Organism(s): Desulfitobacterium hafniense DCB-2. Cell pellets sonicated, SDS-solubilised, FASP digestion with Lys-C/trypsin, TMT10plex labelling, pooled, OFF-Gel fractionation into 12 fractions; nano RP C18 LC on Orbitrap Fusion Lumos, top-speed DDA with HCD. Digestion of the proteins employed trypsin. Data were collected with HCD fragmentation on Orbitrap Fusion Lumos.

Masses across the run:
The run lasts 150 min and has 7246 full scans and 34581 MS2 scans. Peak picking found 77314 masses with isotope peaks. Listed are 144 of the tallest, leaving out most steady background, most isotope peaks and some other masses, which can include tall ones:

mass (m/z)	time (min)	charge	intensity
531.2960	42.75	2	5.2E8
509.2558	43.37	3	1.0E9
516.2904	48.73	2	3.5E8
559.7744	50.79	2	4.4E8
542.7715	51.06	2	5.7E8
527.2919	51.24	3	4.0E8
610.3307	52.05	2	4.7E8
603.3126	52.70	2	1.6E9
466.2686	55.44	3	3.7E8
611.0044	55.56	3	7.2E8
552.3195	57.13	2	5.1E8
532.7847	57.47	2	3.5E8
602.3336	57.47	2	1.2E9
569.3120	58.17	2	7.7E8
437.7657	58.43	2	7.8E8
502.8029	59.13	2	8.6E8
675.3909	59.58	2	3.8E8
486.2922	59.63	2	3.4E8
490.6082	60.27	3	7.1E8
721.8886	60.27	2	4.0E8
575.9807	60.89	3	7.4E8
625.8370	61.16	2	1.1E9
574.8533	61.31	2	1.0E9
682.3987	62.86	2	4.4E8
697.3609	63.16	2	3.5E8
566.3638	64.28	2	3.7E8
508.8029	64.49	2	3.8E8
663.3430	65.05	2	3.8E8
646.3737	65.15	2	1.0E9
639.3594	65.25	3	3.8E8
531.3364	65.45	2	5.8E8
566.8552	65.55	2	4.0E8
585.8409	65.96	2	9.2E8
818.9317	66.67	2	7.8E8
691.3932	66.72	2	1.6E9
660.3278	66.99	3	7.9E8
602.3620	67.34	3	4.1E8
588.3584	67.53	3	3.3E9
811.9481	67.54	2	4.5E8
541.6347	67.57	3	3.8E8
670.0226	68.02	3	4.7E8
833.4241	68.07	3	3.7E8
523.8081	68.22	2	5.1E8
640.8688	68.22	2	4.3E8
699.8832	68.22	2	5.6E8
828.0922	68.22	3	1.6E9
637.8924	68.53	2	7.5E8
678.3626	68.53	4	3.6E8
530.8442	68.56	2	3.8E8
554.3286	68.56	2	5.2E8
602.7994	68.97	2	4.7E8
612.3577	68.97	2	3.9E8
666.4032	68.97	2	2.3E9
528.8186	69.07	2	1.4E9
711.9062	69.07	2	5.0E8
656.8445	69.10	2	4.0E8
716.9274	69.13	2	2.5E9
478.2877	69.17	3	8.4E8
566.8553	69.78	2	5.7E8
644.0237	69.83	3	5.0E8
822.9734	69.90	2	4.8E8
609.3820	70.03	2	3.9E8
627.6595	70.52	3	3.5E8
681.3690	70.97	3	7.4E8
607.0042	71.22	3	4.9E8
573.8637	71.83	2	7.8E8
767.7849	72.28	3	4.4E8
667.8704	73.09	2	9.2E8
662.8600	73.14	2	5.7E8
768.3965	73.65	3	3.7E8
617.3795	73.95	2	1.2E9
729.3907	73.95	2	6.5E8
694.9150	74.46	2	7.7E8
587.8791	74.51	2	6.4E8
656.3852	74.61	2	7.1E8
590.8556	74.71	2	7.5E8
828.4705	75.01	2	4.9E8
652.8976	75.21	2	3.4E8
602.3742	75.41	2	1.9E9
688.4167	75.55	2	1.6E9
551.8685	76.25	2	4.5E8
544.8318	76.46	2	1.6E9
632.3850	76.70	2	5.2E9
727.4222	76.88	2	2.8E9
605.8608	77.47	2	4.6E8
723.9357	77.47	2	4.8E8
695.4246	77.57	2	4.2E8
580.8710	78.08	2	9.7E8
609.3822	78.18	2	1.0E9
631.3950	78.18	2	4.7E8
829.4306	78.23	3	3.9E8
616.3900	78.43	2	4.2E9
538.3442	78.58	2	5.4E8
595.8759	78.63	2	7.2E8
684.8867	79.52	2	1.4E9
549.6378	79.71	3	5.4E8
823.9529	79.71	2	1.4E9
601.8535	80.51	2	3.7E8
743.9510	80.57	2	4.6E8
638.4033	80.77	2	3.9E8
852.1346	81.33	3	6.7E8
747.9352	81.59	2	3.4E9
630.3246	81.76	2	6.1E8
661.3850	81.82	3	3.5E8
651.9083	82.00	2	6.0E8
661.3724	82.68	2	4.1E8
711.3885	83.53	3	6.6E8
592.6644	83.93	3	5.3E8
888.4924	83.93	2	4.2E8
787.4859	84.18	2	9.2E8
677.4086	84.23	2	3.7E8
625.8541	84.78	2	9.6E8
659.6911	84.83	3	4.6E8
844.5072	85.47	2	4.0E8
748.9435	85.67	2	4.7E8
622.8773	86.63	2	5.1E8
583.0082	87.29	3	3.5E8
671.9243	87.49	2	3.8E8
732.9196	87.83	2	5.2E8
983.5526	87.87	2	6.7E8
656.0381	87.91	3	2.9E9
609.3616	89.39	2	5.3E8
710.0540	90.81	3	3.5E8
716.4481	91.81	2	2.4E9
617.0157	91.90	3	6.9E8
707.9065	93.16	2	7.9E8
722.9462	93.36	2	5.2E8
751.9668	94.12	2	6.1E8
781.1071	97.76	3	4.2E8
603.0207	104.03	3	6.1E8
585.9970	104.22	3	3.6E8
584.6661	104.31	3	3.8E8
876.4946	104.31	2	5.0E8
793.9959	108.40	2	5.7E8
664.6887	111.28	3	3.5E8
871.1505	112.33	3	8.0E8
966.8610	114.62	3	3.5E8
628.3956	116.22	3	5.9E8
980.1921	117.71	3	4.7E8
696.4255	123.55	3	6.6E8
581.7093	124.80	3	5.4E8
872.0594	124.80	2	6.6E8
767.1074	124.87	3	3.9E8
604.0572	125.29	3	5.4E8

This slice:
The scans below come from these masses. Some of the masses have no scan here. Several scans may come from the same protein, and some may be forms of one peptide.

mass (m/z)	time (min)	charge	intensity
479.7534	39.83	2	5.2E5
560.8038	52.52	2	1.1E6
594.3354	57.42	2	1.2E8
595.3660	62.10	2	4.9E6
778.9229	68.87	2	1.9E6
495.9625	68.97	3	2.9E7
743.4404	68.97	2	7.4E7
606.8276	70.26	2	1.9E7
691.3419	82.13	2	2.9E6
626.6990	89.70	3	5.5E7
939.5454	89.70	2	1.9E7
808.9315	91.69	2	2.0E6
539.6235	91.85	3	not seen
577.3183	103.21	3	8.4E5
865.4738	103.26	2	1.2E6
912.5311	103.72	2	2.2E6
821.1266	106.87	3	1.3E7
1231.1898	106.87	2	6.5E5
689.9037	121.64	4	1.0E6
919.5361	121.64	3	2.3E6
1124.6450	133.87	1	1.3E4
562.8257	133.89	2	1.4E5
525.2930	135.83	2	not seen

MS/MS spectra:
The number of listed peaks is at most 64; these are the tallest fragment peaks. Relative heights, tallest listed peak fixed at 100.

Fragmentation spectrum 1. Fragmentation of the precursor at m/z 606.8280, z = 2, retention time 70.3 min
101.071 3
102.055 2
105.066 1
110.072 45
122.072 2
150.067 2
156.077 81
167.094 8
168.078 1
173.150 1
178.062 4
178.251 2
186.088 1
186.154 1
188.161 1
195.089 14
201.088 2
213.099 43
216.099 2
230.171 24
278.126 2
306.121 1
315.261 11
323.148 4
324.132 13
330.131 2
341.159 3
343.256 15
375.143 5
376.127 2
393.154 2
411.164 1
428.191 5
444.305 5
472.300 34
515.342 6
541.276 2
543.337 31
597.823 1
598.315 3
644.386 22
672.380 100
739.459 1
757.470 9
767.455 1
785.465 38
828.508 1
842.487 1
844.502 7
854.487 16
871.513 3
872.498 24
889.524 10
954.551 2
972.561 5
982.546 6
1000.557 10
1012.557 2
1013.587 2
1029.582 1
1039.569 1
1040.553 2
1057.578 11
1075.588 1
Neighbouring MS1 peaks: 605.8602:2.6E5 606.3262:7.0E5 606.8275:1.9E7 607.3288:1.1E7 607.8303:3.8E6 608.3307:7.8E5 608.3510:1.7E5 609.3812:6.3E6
Sequence: (tmt)-IEAELSQGH (confident)
Annotated peaks: 672.380 b4, 156.077 y1, 110.072 Imm-H, 213.099 y2, 785.465 b5, 472.300 b2, 543.337 b3, 230.171 cleaved tag, 872.498 b6, 644.386 a4, 854.487 b6-H2O, 343.256 b1, 195.089 y2-H2O, 324.132 y3-NH3, 315.261 a1, 1057.578 b8, 1000.557 b7, 757.470 a5, 844.502 a6, 982.546 b7-H2O, 515.342 a3, 428.191 y4, 444.305 a2, 972.561 a7, 323.148 y3-H2O, 598.315 prec-NH3^2, 341.159 y3, 101.071 Imm-Q, 216.099 internal-SQ, 201.088 internal-EA, 102.055 Imm-E, 541.276 y5, 330.131 internal-EAE, 1040.553 b8-NH3, 186.088 internal-QG, 411.164 y4-NH3, 767.455 b5-H2O, 1039.569 b8-H2O, 597.823 prec-H2O^2, 1029.582 a8

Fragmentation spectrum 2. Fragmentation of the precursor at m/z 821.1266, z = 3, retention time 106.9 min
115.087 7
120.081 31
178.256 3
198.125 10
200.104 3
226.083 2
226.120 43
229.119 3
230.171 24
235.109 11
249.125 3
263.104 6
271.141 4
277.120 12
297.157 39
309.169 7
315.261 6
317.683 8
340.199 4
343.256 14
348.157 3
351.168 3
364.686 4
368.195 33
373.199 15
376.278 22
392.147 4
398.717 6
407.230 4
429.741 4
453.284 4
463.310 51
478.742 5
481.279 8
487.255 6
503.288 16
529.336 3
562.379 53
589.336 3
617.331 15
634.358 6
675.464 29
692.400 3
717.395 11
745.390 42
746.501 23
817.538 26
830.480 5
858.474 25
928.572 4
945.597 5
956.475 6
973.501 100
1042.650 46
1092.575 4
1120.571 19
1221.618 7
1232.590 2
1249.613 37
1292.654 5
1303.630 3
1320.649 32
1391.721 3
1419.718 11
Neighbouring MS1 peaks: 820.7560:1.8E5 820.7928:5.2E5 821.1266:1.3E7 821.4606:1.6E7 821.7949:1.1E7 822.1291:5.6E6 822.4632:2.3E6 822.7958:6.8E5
Sequence: (tmt)-LC(cam)NQLDFEAVPQAAIVSK(tmt) (confident)
Annotated peaks: 973.501 b6, 562.379 y3, 463.310 y2, 1042.650 y8, 226.120 internal-PQ, 745.390 b4, 297.157 internal-PQA, 1249.613 b8, 368.195 internal-PQAA, 1320.649 b9, 120.081 Imm-F, 675.464 y4, 817.538 y6, 858.474 b5, 230.171 cleaved tag, 746.501 y5, 376.278 y1, 1120.571 b7, 503.288 b2, 617.331 b3, 343.256 b1, 277.120 internal-FE, 235.109 internal-DF-CO, 1419.718 b10, 717.395 a4, 198.125 internal-PQ-CO, 481.279 internal-PQAAI, 1221.618 a8, 263.104 internal-DF, 956.475 b6-NH3, 315.261 a1, 1292.654 a9, 830.480 a5, 945.597 y7, 1092.575 a7, 392.147 internal-DFE, 271.141 internal-QAA, 928.572 y7-NH3, 200.104 internal-QA, 229.119 internal-LD, 589.336 a3, 1391.721 a10, 348.157 internal-FEA, 249.125 internal-FE-CO, 1303.630 b9-NH3, 1232.590 b8-NH3

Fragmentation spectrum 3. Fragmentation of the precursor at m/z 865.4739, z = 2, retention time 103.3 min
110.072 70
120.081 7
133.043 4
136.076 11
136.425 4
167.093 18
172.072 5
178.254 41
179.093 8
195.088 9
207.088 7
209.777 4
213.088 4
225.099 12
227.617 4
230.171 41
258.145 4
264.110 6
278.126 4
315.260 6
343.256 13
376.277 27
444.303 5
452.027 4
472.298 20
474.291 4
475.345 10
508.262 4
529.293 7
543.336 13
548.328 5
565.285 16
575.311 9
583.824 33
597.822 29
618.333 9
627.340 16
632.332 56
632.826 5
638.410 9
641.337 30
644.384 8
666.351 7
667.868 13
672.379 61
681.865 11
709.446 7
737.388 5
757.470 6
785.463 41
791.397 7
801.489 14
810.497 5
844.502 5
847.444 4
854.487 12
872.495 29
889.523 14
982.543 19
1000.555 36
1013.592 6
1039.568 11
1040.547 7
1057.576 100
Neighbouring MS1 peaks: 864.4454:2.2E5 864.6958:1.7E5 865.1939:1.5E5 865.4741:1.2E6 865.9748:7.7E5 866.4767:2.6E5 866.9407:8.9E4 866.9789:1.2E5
Against scan 1, the neutral mass is about 517.29 Da heavier. Shared peaks include that scan's b1, b2, b3, b4, b5, b6, b7 and b8.
Sequence: (tmt)-IEAELSQGHSVAFL (confident)
Annotated peaks: 1057.576 b8, 110.072 Imm-H, 672.379 b4, 632.332 b10-H2O^2, 785.463 b5, 230.171 cleaved tag, 1000.555 b7, 641.337 b10^2, 872.495 b6, 597.822 b9^2, 472.298 b2, 982.543 b7-H2O, 167.093 internal-GH-CO, 543.336 b3, 343.256 b1, 854.487 b6-H2O, 225.099 internal-HS, 681.865 b11-H2O^2, 1039.568 b8-H2O, 195.088 internal-GH, 644.384 a4, 1040.547 b8-NH3, 120.081 Imm-F, 207.088 internal-HS-H2O, 315.260 a1, 757.470 a5, 844.502 a6, 632.826 b10-NH3^2, 444.303 a2, 258.145 internal-SVA

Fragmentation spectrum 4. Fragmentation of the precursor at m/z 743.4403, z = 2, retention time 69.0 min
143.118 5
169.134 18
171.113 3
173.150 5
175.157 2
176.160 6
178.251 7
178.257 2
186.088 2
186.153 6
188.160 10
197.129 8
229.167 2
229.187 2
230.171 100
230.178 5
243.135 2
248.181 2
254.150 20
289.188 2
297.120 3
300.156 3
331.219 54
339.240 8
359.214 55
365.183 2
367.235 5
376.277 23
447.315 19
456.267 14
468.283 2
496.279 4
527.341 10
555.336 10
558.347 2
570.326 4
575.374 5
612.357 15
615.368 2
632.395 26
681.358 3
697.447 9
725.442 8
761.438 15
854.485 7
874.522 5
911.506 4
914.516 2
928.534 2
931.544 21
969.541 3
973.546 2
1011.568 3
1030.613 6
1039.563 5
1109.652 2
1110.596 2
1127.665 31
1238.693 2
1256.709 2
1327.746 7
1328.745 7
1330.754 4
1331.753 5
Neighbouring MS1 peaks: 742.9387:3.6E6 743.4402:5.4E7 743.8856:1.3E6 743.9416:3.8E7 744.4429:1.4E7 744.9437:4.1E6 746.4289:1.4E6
Sequence: (tmt)-EPVGLEGQAK(tmt) (confident)
Annotated peaks: 230.171 cleaved tag, 359.214 b1, 331.219 a1, 1127.665 y9, 632.395 y4, 376.277 y1, 931.544 y7, 254.150 internal-PVG, 447.315 y2, 169.134 internal-PV-CO, 761.438 y5, 612.357 b4, 456.267 b2, 527.341 a3, 555.336 b3, 697.447 a5, 725.442 b5, 197.129 internal-PV, 854.485 b6, 1030.613 y8, 575.374 y3, 367.235 internal-PVGL, 1039.563 b8, 874.522 y6, 143.118 internal-GL-CO, 496.279 internal-PVGLE, 911.506 b7, 171.113 internal-GL, 300.156 internal-GLE, 1011.568 a8, 186.088 internal-GQ, 1109.652 y9-H2O, 558.347 y3-NH3, 615.368 y4-NH3, 914.516 y7-NH3, 243.135 internal-LE, 1110.596 b9

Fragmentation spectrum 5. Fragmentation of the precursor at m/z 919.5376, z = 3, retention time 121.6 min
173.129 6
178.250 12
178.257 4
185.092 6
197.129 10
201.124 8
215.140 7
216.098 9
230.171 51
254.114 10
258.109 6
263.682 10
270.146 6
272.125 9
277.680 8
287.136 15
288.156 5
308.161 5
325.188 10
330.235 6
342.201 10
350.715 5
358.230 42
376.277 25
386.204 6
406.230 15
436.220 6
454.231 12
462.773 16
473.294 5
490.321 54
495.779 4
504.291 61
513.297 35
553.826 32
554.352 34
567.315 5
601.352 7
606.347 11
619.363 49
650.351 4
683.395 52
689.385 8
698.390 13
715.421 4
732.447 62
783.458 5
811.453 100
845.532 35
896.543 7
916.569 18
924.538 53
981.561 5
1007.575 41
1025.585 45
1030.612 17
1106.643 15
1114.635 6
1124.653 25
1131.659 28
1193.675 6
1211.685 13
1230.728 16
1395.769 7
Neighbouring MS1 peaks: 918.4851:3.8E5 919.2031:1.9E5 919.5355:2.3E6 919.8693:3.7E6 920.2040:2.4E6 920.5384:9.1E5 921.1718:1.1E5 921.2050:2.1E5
Sequence: (tmt)-QPVEQITVSTTLVTNAILENK(tmt) (confident)
Annotated peaks: 811.453 b5, 732.447 y4, 490.321 y2, 924.538 b6, 683.395 b4, 230.171 cleaved tag, 619.363 y3, 1025.585 b7, 358.230 b1, 1007.575 b7-H2O, 845.532 y5, 554.352 b3, 1131.659 y8, 1124.653 b8, 376.277 y1, 916.569 y6, 1030.612 y7, 1230.728 y9, 1106.643 b8-H2O, 287.136 internal-TNA, 1211.685 b9, 454.231 internal-PVEQ, 197.129 internal-PV, 216.098 internal-TN, 201.124 internal-TV, 215.140 internal-IT, 1395.769 b11-H2O, 601.352 y3-H2O, 896.543 a6, 1114.635 y8-NH3, 1193.675 b9-H2O, 386.204 internal-VTNA, 330.235 a1, 270.146 internal-TVS-H2O, 173.129 internal-TV-CO, 258.109 internal-EQ, 473.294 y2-NH3, 783.458 a5, 567.315 internal-PVEQI, 288.156 internal-TVS, 715.421 y4-NH3

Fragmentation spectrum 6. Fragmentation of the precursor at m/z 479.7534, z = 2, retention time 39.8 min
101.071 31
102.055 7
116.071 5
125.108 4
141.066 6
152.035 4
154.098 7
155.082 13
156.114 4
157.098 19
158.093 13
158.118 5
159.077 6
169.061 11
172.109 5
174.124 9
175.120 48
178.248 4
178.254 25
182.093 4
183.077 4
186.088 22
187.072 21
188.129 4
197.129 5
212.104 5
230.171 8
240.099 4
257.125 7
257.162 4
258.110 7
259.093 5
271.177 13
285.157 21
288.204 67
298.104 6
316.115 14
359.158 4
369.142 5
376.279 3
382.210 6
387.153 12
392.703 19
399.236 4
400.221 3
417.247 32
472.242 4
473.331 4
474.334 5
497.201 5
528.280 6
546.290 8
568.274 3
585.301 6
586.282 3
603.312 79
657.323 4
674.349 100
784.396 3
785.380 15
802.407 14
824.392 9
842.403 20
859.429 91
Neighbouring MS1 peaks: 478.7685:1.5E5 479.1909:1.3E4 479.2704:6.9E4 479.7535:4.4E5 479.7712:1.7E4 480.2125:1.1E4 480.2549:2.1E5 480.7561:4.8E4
Sequence: VGQAGEEIR (confident)
Annotated peaks: 674.349 y6, 859.429 y8, 603.312 y5, 288.204 y2, 175.120 y1, 417.247 y3, 101.071 Imm-Q, 186.088 internal-GQ, 187.072 internal-GE, 285.157 b3, 842.403 y8-NH3, 392.703 y7-H2O^2, 157.098 b2, 785.380 y7-NH3, 802.407 y7, 316.115 internal-GEE, 271.177 y2-NH3, 158.093 y1-NH3, 387.153 internal-AGEE, 169.061 internal-GE-H2O, 546.290 y4, 258.110 internal-AGE, 102.055 Imm-E, 257.125 internal-GQA, 528.280 y4-H2O, 585.301 y5-H2O, 159.077 internal-GE-CO, 298.104 internal-GEE-H2O, 259.093 internal-EE, 240.099 internal-AGE-H2O, 257.162 a3, 657.323 y6-NH3, 399.236 y3-H2O, 400.221 y3-NH3, 586.282 y5-NH3

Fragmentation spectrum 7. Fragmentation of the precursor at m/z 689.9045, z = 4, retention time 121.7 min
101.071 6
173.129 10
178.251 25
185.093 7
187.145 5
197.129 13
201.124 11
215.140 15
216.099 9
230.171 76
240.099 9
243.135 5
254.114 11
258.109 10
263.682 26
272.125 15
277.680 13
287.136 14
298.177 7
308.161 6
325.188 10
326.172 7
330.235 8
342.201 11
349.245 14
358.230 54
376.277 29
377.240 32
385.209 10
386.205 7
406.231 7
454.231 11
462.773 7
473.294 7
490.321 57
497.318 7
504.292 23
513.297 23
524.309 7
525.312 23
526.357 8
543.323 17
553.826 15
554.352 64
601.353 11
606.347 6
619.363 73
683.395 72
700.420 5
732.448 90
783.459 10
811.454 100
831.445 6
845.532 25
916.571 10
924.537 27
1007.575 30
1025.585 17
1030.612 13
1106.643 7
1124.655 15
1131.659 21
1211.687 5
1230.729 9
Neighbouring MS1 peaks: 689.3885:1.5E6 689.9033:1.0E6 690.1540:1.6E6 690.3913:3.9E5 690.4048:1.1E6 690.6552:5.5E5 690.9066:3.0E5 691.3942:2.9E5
Same neutral mass as scan 5, in a different charge state and at about the same time. The peaks in common include scan 5's y2, y3, y4, y5, y6, y7, y8 and y9.
Sequence: (tmt)-QPVEQITVSTTLVTNAILENK(tmt) (confident)
Annotated peaks: 811.454 b5, 732.448 y4, 230.171 cleaved tag, 619.363 y3, 683.395 b4, 554.352 b3, 490.321 y2, 358.230 b1, 1007.575 b7-H2O, 376.277 y1, 924.537 b6, 845.532 y5, 1131.659 y8, 1025.585 b7, 1124.655 b8, 215.140 internal-IT, 287.136 internal-TNA, 197.129 internal-PV, 1030.612 y7, 201.124 internal-TV, 601.353 y3-H2O, 454.231 internal-PVEQ, 916.571 y6, 258.109 internal-EQ, 783.459 a5, 173.129 internal-TV-CO, 240.099 internal-EQ-H2O, 216.099 internal-TN, 1230.729 y9, 330.235 a1, 526.357 a3, 1106.643 b8-H2O, 326.172 internal-PVE, 386.205 internal-VTNA, 473.294 y2-NH3, 308.161 internal-PVE-H2O, 101.071 Imm-Q, 243.135 internal-LE, 1211.687 b9, 187.145 internal-IT-CO

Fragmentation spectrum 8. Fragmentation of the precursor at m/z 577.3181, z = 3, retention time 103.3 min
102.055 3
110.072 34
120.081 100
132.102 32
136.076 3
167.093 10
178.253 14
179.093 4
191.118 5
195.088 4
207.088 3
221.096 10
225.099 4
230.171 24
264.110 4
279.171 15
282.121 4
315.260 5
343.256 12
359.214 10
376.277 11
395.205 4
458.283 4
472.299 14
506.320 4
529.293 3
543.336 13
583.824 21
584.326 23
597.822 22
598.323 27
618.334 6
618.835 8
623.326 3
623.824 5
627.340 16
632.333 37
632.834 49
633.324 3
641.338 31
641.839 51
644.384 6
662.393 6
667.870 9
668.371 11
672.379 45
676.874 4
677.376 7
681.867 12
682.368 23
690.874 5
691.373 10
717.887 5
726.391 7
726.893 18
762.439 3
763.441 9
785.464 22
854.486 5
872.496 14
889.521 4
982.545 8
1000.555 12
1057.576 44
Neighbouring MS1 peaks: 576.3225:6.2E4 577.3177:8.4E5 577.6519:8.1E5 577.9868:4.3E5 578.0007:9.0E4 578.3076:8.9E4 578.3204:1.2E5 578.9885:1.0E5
Same neutral mass as scan 3, at another charge and at about the same time. The peaks in common include that scan's b3, b4, b5, b6, b7, b8, b9^2 and b10^2.
Sequence: (tmt)-IEAELSQGHSVAFL (confident)
Annotated peaks: 120.081 Imm-F, 632.834 b10-H2O^2 iso1, 672.379 b4, 1057.576 b8, 632.333 b10-H2O^2, 110.072 Imm-H, 132.102 y1, 641.338 b10^2, 598.323 b9^2 iso1, 230.171 cleaved tag, 785.464 b5, 597.822 b9^2, 279.171 y2, 472.299 b2, 872.496 b6, 543.336 b3, 343.256 b1, 1000.555 b7, 681.867 b11-H2O^2, 167.093 internal-GH-CO, 982.545 b7-H2O, 726.391 b12^2, 644.384 a4, 854.486 b6-H2O, 690.874 b11^2, 315.260 a1, 225.099 internal-HS, 195.088 internal-GH, 395.205 internal-HSVA, 282.121 internal-GHS, 264.110 internal-GHS-H2O, 102.055 Imm-E, 207.088 internal-HS-H2O

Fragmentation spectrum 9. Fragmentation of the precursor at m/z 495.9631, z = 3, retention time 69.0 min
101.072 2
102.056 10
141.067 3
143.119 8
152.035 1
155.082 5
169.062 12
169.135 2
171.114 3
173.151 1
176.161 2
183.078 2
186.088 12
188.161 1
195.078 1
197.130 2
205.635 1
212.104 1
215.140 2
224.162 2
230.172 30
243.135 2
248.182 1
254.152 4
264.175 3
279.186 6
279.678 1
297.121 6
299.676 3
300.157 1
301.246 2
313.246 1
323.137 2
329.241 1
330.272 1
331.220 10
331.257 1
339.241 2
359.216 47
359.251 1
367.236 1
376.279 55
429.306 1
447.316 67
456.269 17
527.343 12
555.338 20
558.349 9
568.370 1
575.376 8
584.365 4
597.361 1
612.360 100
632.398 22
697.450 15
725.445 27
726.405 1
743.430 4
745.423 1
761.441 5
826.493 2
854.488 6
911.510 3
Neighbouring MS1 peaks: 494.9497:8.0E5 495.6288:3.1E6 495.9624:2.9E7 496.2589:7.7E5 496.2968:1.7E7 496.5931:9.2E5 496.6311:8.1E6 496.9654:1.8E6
The same neutral mass as scan 4, at another charge and at about the same time. The peaks in common include that scan's b5, b6, b7, y1, y2, y3, y4 and y5.
Sequence: (tmt)-EPVGLEGQAK(tmt) (confident)
Annotated peaks: 612.360 b4, 447.316 y2, 376.279 y1, 359.216 b1, 230.172 cleaved tag, 725.445 b5, 632.398 y4, 555.338 b3, 456.269 b2, 697.450 a5, 527.343 a3, 186.088 internal-GQ, 331.220 a1, 102.056 Imm-E, 558.349 y3-NH3, 575.376 y3, 143.119 internal-GL-CO, 854.488 b6, 761.441 y5, 584.365 a4, 743.430 y5-H2O, 254.152 internal-PVG, 171.114 internal-GL, 911.510 b7, 243.135 internal-LE, 826.493 a6, 101.072 Imm-Q, 169.135 internal-PV-CO, 224.162 y2^2, 197.130 internal-PV, 215.140 internal-LE-CO, 429.306 y2-H2O, 359.251 y1-NH3, 300.157 internal-GLE, 367.236 internal-PVGL, 279.678 y3-NH3^2

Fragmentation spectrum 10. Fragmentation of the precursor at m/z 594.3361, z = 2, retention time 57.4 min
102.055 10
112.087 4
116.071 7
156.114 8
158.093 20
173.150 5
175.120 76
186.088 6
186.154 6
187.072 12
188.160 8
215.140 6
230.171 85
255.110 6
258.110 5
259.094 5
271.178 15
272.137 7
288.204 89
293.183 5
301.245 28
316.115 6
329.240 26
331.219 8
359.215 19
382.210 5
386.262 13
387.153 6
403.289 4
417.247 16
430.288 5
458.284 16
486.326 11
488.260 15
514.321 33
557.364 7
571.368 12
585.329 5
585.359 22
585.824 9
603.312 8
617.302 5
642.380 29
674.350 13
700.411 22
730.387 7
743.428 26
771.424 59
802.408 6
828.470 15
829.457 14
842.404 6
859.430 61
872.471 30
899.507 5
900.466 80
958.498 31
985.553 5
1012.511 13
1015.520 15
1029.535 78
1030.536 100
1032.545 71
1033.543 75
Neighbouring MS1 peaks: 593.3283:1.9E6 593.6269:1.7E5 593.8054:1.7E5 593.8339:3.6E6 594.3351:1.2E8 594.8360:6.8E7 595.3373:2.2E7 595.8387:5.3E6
Against scan 6, the neutral mass is about 229.17 Da heavier. Shared peaks include that scan's y1, y2, y3, y5, y6, y7 and y8. Moved by the same mass: that scan's b2 to 386.262, b3 to 514.321.
Sequence: (tmt)-VGQAGEEIR (confident)
Annotated peaks: 288.204 y2, 230.171 cleaved tag, 900.466 b7, 175.120 y1, 859.430 y8, 771.424 b6, 514.321 b3, 872.471 a7, 642.380 b5, 301.245 a1, 329.240 b1, 743.428 a6, 585.359 b4, 158.093 y1-NH3, 417.247 y3, 271.178 y2-NH3, 674.350 y6, 386.262 b2, 187.072 internal-GE, 486.326 a3, 102.055 Imm-E, 585.824 prec-NH3^2, 603.312 y5, 557.364 a4, 186.088 internal-GQ, 316.115 internal-GEE, 842.404 y8-NH3, 802.408 y7, 387.153 internal-AGEE, 258.110 internal-AGE, 585.329 prec-H2O^2, 259.094 internal-EE, 112.087 Imm-R-NH3

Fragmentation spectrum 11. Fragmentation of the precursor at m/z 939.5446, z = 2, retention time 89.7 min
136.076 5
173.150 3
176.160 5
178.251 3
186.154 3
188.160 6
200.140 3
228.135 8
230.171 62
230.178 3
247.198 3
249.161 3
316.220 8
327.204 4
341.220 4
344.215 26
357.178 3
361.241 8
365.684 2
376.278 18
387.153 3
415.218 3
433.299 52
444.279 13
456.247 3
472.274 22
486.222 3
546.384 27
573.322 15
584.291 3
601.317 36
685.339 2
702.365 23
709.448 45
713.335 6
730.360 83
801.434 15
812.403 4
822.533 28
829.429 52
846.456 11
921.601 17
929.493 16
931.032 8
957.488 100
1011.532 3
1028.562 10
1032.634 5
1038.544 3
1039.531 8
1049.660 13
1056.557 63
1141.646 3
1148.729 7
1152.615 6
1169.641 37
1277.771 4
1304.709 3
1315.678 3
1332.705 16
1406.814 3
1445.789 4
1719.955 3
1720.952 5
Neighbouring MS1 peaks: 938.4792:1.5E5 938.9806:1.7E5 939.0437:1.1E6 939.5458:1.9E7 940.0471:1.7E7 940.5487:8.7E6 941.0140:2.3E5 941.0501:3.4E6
Sequence: (tmt)-NQEEVQVIYIGK(tmt) (confident)
Annotated peaks: 957.488 b6, 730.360 b4, 1056.557 b7, 230.171 cleaved tag, 433.299 y2, 829.429 b5, 709.448 y4, 1169.641 b8, 601.317 b3, 822.533 y5, 546.384 y3, 344.215 b1, 702.365 a4, 472.274 b2, 376.278 y1, 921.601 y6, 929.493 a6, 1332.705 b9, 573.322 a3, 801.434 a5, 444.279 a2, 1049.660 y7, 1028.562 a7, 228.135 internal-VQ, 316.220 a1, 1039.531 b7-NH3, 931.032 prec-NH3^2, 1148.729 y8, 1152.615 b8-NH3, 713.335 b4-NH3, 136.076 Imm-Y, 1032.634 y7-NH3, 1277.771 y9, 812.403 b5-NH3, 1445.789 b10, 341.220 internal-QVI, 327.204 internal-VQV, 357.178 internal-EVQ, 1141.646 a8, 387.153 internal-QEE, 456.247 internal-EVQV, 1304.709 a9, 1315.678 b9-NH3, 200.140 internal-VQ-CO, 1038.544 b7-H2O, 1406.814 y10, 486.222 internal-QEEV, 584.291 b3-NH3

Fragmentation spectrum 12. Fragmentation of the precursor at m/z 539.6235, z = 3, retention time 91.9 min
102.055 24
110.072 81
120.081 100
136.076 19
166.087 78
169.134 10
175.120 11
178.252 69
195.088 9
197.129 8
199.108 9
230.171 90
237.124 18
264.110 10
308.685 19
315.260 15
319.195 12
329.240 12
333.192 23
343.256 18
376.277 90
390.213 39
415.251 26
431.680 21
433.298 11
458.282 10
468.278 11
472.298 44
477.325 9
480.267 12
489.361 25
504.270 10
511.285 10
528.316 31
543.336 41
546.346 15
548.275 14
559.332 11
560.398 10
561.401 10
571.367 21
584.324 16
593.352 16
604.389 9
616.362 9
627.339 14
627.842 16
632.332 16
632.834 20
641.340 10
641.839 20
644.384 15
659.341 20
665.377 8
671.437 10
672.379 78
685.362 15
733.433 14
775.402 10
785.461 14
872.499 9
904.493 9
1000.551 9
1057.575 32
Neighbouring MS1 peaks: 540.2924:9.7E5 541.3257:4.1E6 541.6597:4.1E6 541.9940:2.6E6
Against scan 8, this peptide measures about 113.08 Da lighter. Recurring here: that scan's b2, b3, b4, b5, b6, b7, b8 and b10^2. Shifted by that mass: that scan's y2 to 166.087 (y1 here).
Sequence: (tmt)-IEAELSQGHSVAF (confident)
Annotated peaks: 120.081 Imm-F, 230.171 cleaved tag, 110.072 Imm-H, 672.379 b4, 166.087 y1, 472.298 b2, 543.336 b3, 1057.575 b8, 102.055 Imm-E, 632.834 b10-H2O^2 iso1, 343.256 b1, 237.124 y2, 632.332 b10-H2O^2, 315.260 a1, 644.384 a4, 785.461 b5, 641.340 b10^2, 872.499 b6, 1000.551 b7

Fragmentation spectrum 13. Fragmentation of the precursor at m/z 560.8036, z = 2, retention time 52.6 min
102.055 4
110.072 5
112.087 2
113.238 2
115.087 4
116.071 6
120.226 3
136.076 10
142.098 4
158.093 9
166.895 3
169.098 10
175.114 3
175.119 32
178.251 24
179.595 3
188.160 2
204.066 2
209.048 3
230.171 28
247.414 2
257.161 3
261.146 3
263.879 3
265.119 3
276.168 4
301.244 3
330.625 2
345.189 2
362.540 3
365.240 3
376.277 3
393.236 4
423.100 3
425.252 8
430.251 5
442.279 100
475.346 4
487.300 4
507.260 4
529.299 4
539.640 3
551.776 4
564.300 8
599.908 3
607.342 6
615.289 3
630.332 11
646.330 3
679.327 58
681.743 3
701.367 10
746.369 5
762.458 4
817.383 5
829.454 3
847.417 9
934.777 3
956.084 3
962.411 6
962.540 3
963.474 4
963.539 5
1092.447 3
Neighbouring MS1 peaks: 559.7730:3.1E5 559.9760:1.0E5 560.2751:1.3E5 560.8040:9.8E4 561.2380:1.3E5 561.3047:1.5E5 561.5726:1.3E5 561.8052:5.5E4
Sequence: (tmt)-YGNDPAVR (probable)
Annotated peaks: 442.279 y4, 679.327 b4, 175.119 y1, 230.171 cleaved tag, 136.076 Imm-Y, 169.098 internal-PA, 158.093 y1-NH3, 847.417 b6, 425.252 y4-NH3, 564.300 b3, 393.236 b1, 257.161 y2-NH3, 365.240 a1, 112.087 Imm-R-NH3

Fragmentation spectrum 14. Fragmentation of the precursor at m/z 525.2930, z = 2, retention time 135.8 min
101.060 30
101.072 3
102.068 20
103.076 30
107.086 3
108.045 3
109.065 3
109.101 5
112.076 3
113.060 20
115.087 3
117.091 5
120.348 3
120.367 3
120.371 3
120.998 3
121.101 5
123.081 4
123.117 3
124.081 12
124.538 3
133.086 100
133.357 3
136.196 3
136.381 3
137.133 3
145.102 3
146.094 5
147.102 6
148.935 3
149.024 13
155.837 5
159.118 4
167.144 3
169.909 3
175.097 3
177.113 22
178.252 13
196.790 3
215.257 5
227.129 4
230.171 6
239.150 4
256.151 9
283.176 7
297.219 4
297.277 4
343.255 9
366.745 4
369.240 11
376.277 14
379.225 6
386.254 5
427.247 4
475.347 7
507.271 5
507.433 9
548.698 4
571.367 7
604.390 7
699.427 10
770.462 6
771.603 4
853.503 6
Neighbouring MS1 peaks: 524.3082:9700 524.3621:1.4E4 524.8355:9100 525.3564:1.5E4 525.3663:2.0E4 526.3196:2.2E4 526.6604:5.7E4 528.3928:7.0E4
Sequence: unidentified

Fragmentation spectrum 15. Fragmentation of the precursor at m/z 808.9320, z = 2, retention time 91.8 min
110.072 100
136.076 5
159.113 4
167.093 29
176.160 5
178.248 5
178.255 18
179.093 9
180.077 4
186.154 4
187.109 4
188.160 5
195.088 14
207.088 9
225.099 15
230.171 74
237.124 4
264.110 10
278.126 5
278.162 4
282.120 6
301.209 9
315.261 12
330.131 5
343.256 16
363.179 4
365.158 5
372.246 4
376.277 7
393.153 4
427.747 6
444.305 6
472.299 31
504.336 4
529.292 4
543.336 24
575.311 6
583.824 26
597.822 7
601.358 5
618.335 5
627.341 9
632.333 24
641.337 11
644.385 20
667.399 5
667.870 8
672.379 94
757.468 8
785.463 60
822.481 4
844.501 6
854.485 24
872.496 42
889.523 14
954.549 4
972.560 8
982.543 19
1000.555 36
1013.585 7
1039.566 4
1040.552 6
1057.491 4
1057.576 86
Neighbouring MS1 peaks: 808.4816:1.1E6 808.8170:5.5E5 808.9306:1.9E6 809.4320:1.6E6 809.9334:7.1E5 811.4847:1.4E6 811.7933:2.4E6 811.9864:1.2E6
Same neutral mass as scan 12, at another charge and at about the same time. Shared peaks include that scan's b3, b4, b5, b6, b7, b8, b10^2 and y2.
Sequence: (tmt)-IEAELSQGHSVAF (confident)
Annotated peaks: 110.072 Imm-H, 672.379 b4, 1057.576 b8, 230.171 cleaved tag, 785.463 b5, 872.496 b6, 1000.555 b7, 472.299 b2, 167.093 internal-GH-CO, 543.336 b3, 854.485 b6-H2O, 632.333 b10-H2O^2, 644.385 a4, 982.543 b7-H2O, 343.256 b1, 225.099 internal-HS, 195.088 internal-GH, 315.261 a1, 641.337 b10^2, 264.110 internal-GHS-H2O, 207.088 internal-HS-H2O, 972.560 a7, 757.468 a5, 597.822 b9^2, 282.120 internal-GHS, 444.305 a2, 844.501 a6, 1040.552 b8-NH3, 330.131 internal-EAE, 187.109 internal-SV, 1039.566 b8-H2O, 159.113 internal-SV-CO, 237.124 y2, 1057.491 y10-NH3

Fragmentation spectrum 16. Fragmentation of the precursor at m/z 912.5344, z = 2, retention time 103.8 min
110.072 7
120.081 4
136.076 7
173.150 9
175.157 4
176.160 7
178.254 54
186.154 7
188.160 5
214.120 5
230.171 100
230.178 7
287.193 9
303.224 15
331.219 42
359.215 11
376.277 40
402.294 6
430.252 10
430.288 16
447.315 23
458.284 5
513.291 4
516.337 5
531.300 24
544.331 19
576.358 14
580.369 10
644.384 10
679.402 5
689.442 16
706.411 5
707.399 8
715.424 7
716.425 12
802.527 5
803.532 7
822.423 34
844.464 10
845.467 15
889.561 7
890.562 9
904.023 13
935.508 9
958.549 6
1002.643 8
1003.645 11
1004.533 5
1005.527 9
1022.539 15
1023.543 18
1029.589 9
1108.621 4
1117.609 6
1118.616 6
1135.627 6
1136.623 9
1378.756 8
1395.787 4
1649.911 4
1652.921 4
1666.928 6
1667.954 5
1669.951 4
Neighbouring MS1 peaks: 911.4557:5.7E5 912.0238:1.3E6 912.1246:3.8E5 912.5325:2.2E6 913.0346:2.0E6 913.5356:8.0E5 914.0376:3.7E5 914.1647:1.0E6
Sequence: (tmt)-TVNYDLSLLEAK(tmt) (confident)
Annotated peaks: 230.171 cleaved tag, 331.219 b1, 376.277 y1, 822.423 b5, 447.315 y2, 544.331 b3, 1023.543 b7 iso1, 430.288 b2, 689.442 y4, 1022.539 b7, 303.224 a1, 576.358 y3, 904.023 prec-NH3^2, 935.508 b6, 1002.643 y7, 707.399 b4, 136.076 Imm-Y, 889.561 y6, 1118.616 b8-H2O iso1, 1135.627 b8, 1117.609 b8-H2O, 402.294 a2, 802.527 y5, 679.402 a4, 214.120 internal-VN, 1004.533 b7-H2O, 516.337 a3

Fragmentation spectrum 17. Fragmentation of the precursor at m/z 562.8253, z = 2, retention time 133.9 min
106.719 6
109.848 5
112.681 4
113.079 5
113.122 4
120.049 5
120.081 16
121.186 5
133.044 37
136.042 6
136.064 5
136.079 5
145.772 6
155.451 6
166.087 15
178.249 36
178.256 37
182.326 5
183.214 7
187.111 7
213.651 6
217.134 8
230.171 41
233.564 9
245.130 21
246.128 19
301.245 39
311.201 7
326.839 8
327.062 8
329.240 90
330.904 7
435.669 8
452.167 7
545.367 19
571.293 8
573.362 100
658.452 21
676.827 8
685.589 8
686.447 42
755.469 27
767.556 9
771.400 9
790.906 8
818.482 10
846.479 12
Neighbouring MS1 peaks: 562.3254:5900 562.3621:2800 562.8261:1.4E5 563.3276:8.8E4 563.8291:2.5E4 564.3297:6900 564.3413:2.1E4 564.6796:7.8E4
Sequence: (tmt)-VPFLC(cam)LF (probable)
Annotated peaks: 573.362 b3, 329.240 b1, 686.447 b4, 230.171 cleaved tag, 301.245 a1, 133.044 Imm-C(cam), 245.130 internal-PF, 658.452 a4, 545.367 a3, 120.081 Imm-F, 166.087 y1, 846.479 b5, 818.482 a5, 217.134 internal-PF-CO

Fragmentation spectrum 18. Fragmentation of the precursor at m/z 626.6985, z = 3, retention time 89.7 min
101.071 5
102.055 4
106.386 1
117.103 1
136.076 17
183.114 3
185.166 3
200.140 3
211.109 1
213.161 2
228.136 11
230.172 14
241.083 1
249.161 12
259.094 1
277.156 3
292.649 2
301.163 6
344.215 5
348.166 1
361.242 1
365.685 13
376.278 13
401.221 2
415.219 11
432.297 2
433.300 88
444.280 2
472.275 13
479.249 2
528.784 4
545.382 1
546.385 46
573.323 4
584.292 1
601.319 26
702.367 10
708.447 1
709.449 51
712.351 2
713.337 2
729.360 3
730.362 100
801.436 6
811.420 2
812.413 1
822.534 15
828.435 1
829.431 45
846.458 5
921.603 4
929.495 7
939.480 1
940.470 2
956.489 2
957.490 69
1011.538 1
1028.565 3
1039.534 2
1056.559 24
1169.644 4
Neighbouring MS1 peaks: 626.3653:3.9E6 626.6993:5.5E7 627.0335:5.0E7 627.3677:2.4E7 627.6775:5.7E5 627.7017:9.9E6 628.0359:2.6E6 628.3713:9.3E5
The same neutral mass as scan 11, in a different charge state and at about the same time. Shared peaks include that scan's b7, b8, y1, y2, y3, y4, y5 and y6.
Sequence: (tmt)-NQEEVQVIYIGK(tmt) (confident)
Annotated peaks: 730.362 b4, 433.300 y2, 957.490 b6, 709.449 y4, 546.385 y3, 829.431 b5, 601.319 b3, 1056.559 b7, 136.076 Imm-Y, 822.534 y5, 230.172 cleaved tag, 376.278 y1, 472.275 b2, 249.161 internal-IY-CO, 228.136 internal-VQ, 702.367 a4, 929.495 a6, 801.436 a5, 101.071 Imm-Q, 344.215 b1, 1169.644 b8, 102.055 Imm-E, 921.603 y6, 573.323 a3, 277.156 internal-IY, 200.140 internal-VQ-CO, 1028.565 a7, 185.166 internal-VI-CO, 811.420 b5-H2O, 444.280 a2, 1039.534 b7-NH3, 213.161 internal-VI, 712.351 b4-H2O, 713.337 b4-NH3, 940.470 b6-NH3, 241.083 internal-EE-H2O, 259.094 internal-EE, 584.292 b3-NH3, 939.480 b6-H2O

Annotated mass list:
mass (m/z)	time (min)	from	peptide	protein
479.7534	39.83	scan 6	VGQAGEEIR	Precorrin-2 C20-methyltransferase (B8G235)
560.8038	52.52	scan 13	(tmt)-YGNDPAVR	Helicase domain protein (B8FV56)
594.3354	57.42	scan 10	(tmt)-VGQAGEEIR	Precorrin-2 C20-methyltransferase (B8G235)
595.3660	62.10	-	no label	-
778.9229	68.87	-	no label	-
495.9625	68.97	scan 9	(tmt)-EPVGLEGQAK(tmt)	Uncharacterized protein (B8FT36)
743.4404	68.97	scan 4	(tmt)-EPVGLEGQAK(tmt)	Uncharacterized protein (B8FT36)
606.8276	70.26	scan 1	(tmt)-IEAELSQGH	Precorrin-2 C20-methyltransferase (B8G235)
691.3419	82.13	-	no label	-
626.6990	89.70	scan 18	(tmt)-NQEEVQVIYIGK(tmt)	Uncharacterized protein (B8FT36)
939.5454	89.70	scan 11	(tmt)-NQEEVQVIYIGK(tmt)	Uncharacterized protein (B8FT36)
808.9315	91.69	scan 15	(tmt)-IEAELSQGHSVAF	Precorrin-2 C20-methyltransferase (B8G235)
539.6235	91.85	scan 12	(tmt)-IEAELSQGHSVAF	Precorrin-2 C20-methyltransferase (B8G235)
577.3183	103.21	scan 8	(tmt)-IEAELSQGHSVAFL	Precorrin-2 C20-methyltransferase (B8G235)
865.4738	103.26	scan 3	(tmt)-IEAELSQGHSVAFL	Precorrin-2 C20-methyltransferase (B8G235)
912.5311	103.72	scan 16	(tmt)-TVNYDLSLLEAK(tmt)	Helicase domain protein (B8FV56)
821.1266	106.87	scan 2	(tmt)-LC(cam)NQLDFEAVPQAAIVSK(tmt)	Hydantoinase/oxoprolinase (B8FWE8)
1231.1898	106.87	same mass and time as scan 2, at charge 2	(tmt)-LC(cam)NQLDFEAVPQAAIVSK(tmt)	Hydantoinase/oxoprolinase (B8FWE8)
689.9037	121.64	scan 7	(tmt)-QPVEQITVSTTLVTNAILENK(tmt)	Hydantoinase/oxoprolinase (B8FWE8)
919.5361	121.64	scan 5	(tmt)-QPVEQITVSTTLVTNAILENK(tmt)	Hydantoinase/oxoprolinase (B8FWE8)
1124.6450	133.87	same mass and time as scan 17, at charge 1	(tmt)-VPFLC(cam)LF	Uncharacterized protein (B8FT36)
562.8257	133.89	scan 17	(tmt)-VPFLC(cam)LF	Uncharacterized protein (B8FT36)
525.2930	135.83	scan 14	no label	-

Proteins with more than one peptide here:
- Scans 1, 3, 6, 8, 10, 12 and 15: 4 peptides of Precorrin-2 C20-methyltransferase (Dhaf_1297, B8G235). These scans cover residues 101-114 and 215-223 of its 247 residues.
- Scans 2, 5 and 7: 2 peptides of Hydantoinase/oxoprolinase (Dhaf_2734, B8FWE8). These scans cover residues 53-73 and 123-140 of its 559 residues.
- Scans 4, 9, 11, 17 and 18: 3 peptides of Uncharacterized protein (Dhaf_4042, B8FT36). These scans cover residues 48-59, 126-132 and 135-144 of its 155 residues.
- Scans 13 and 16: 2 peptides of Helicase domain protein (Dhaf_0637, B8FV56). These scans cover residues 331-342 and 660-667 of its 1168 residues.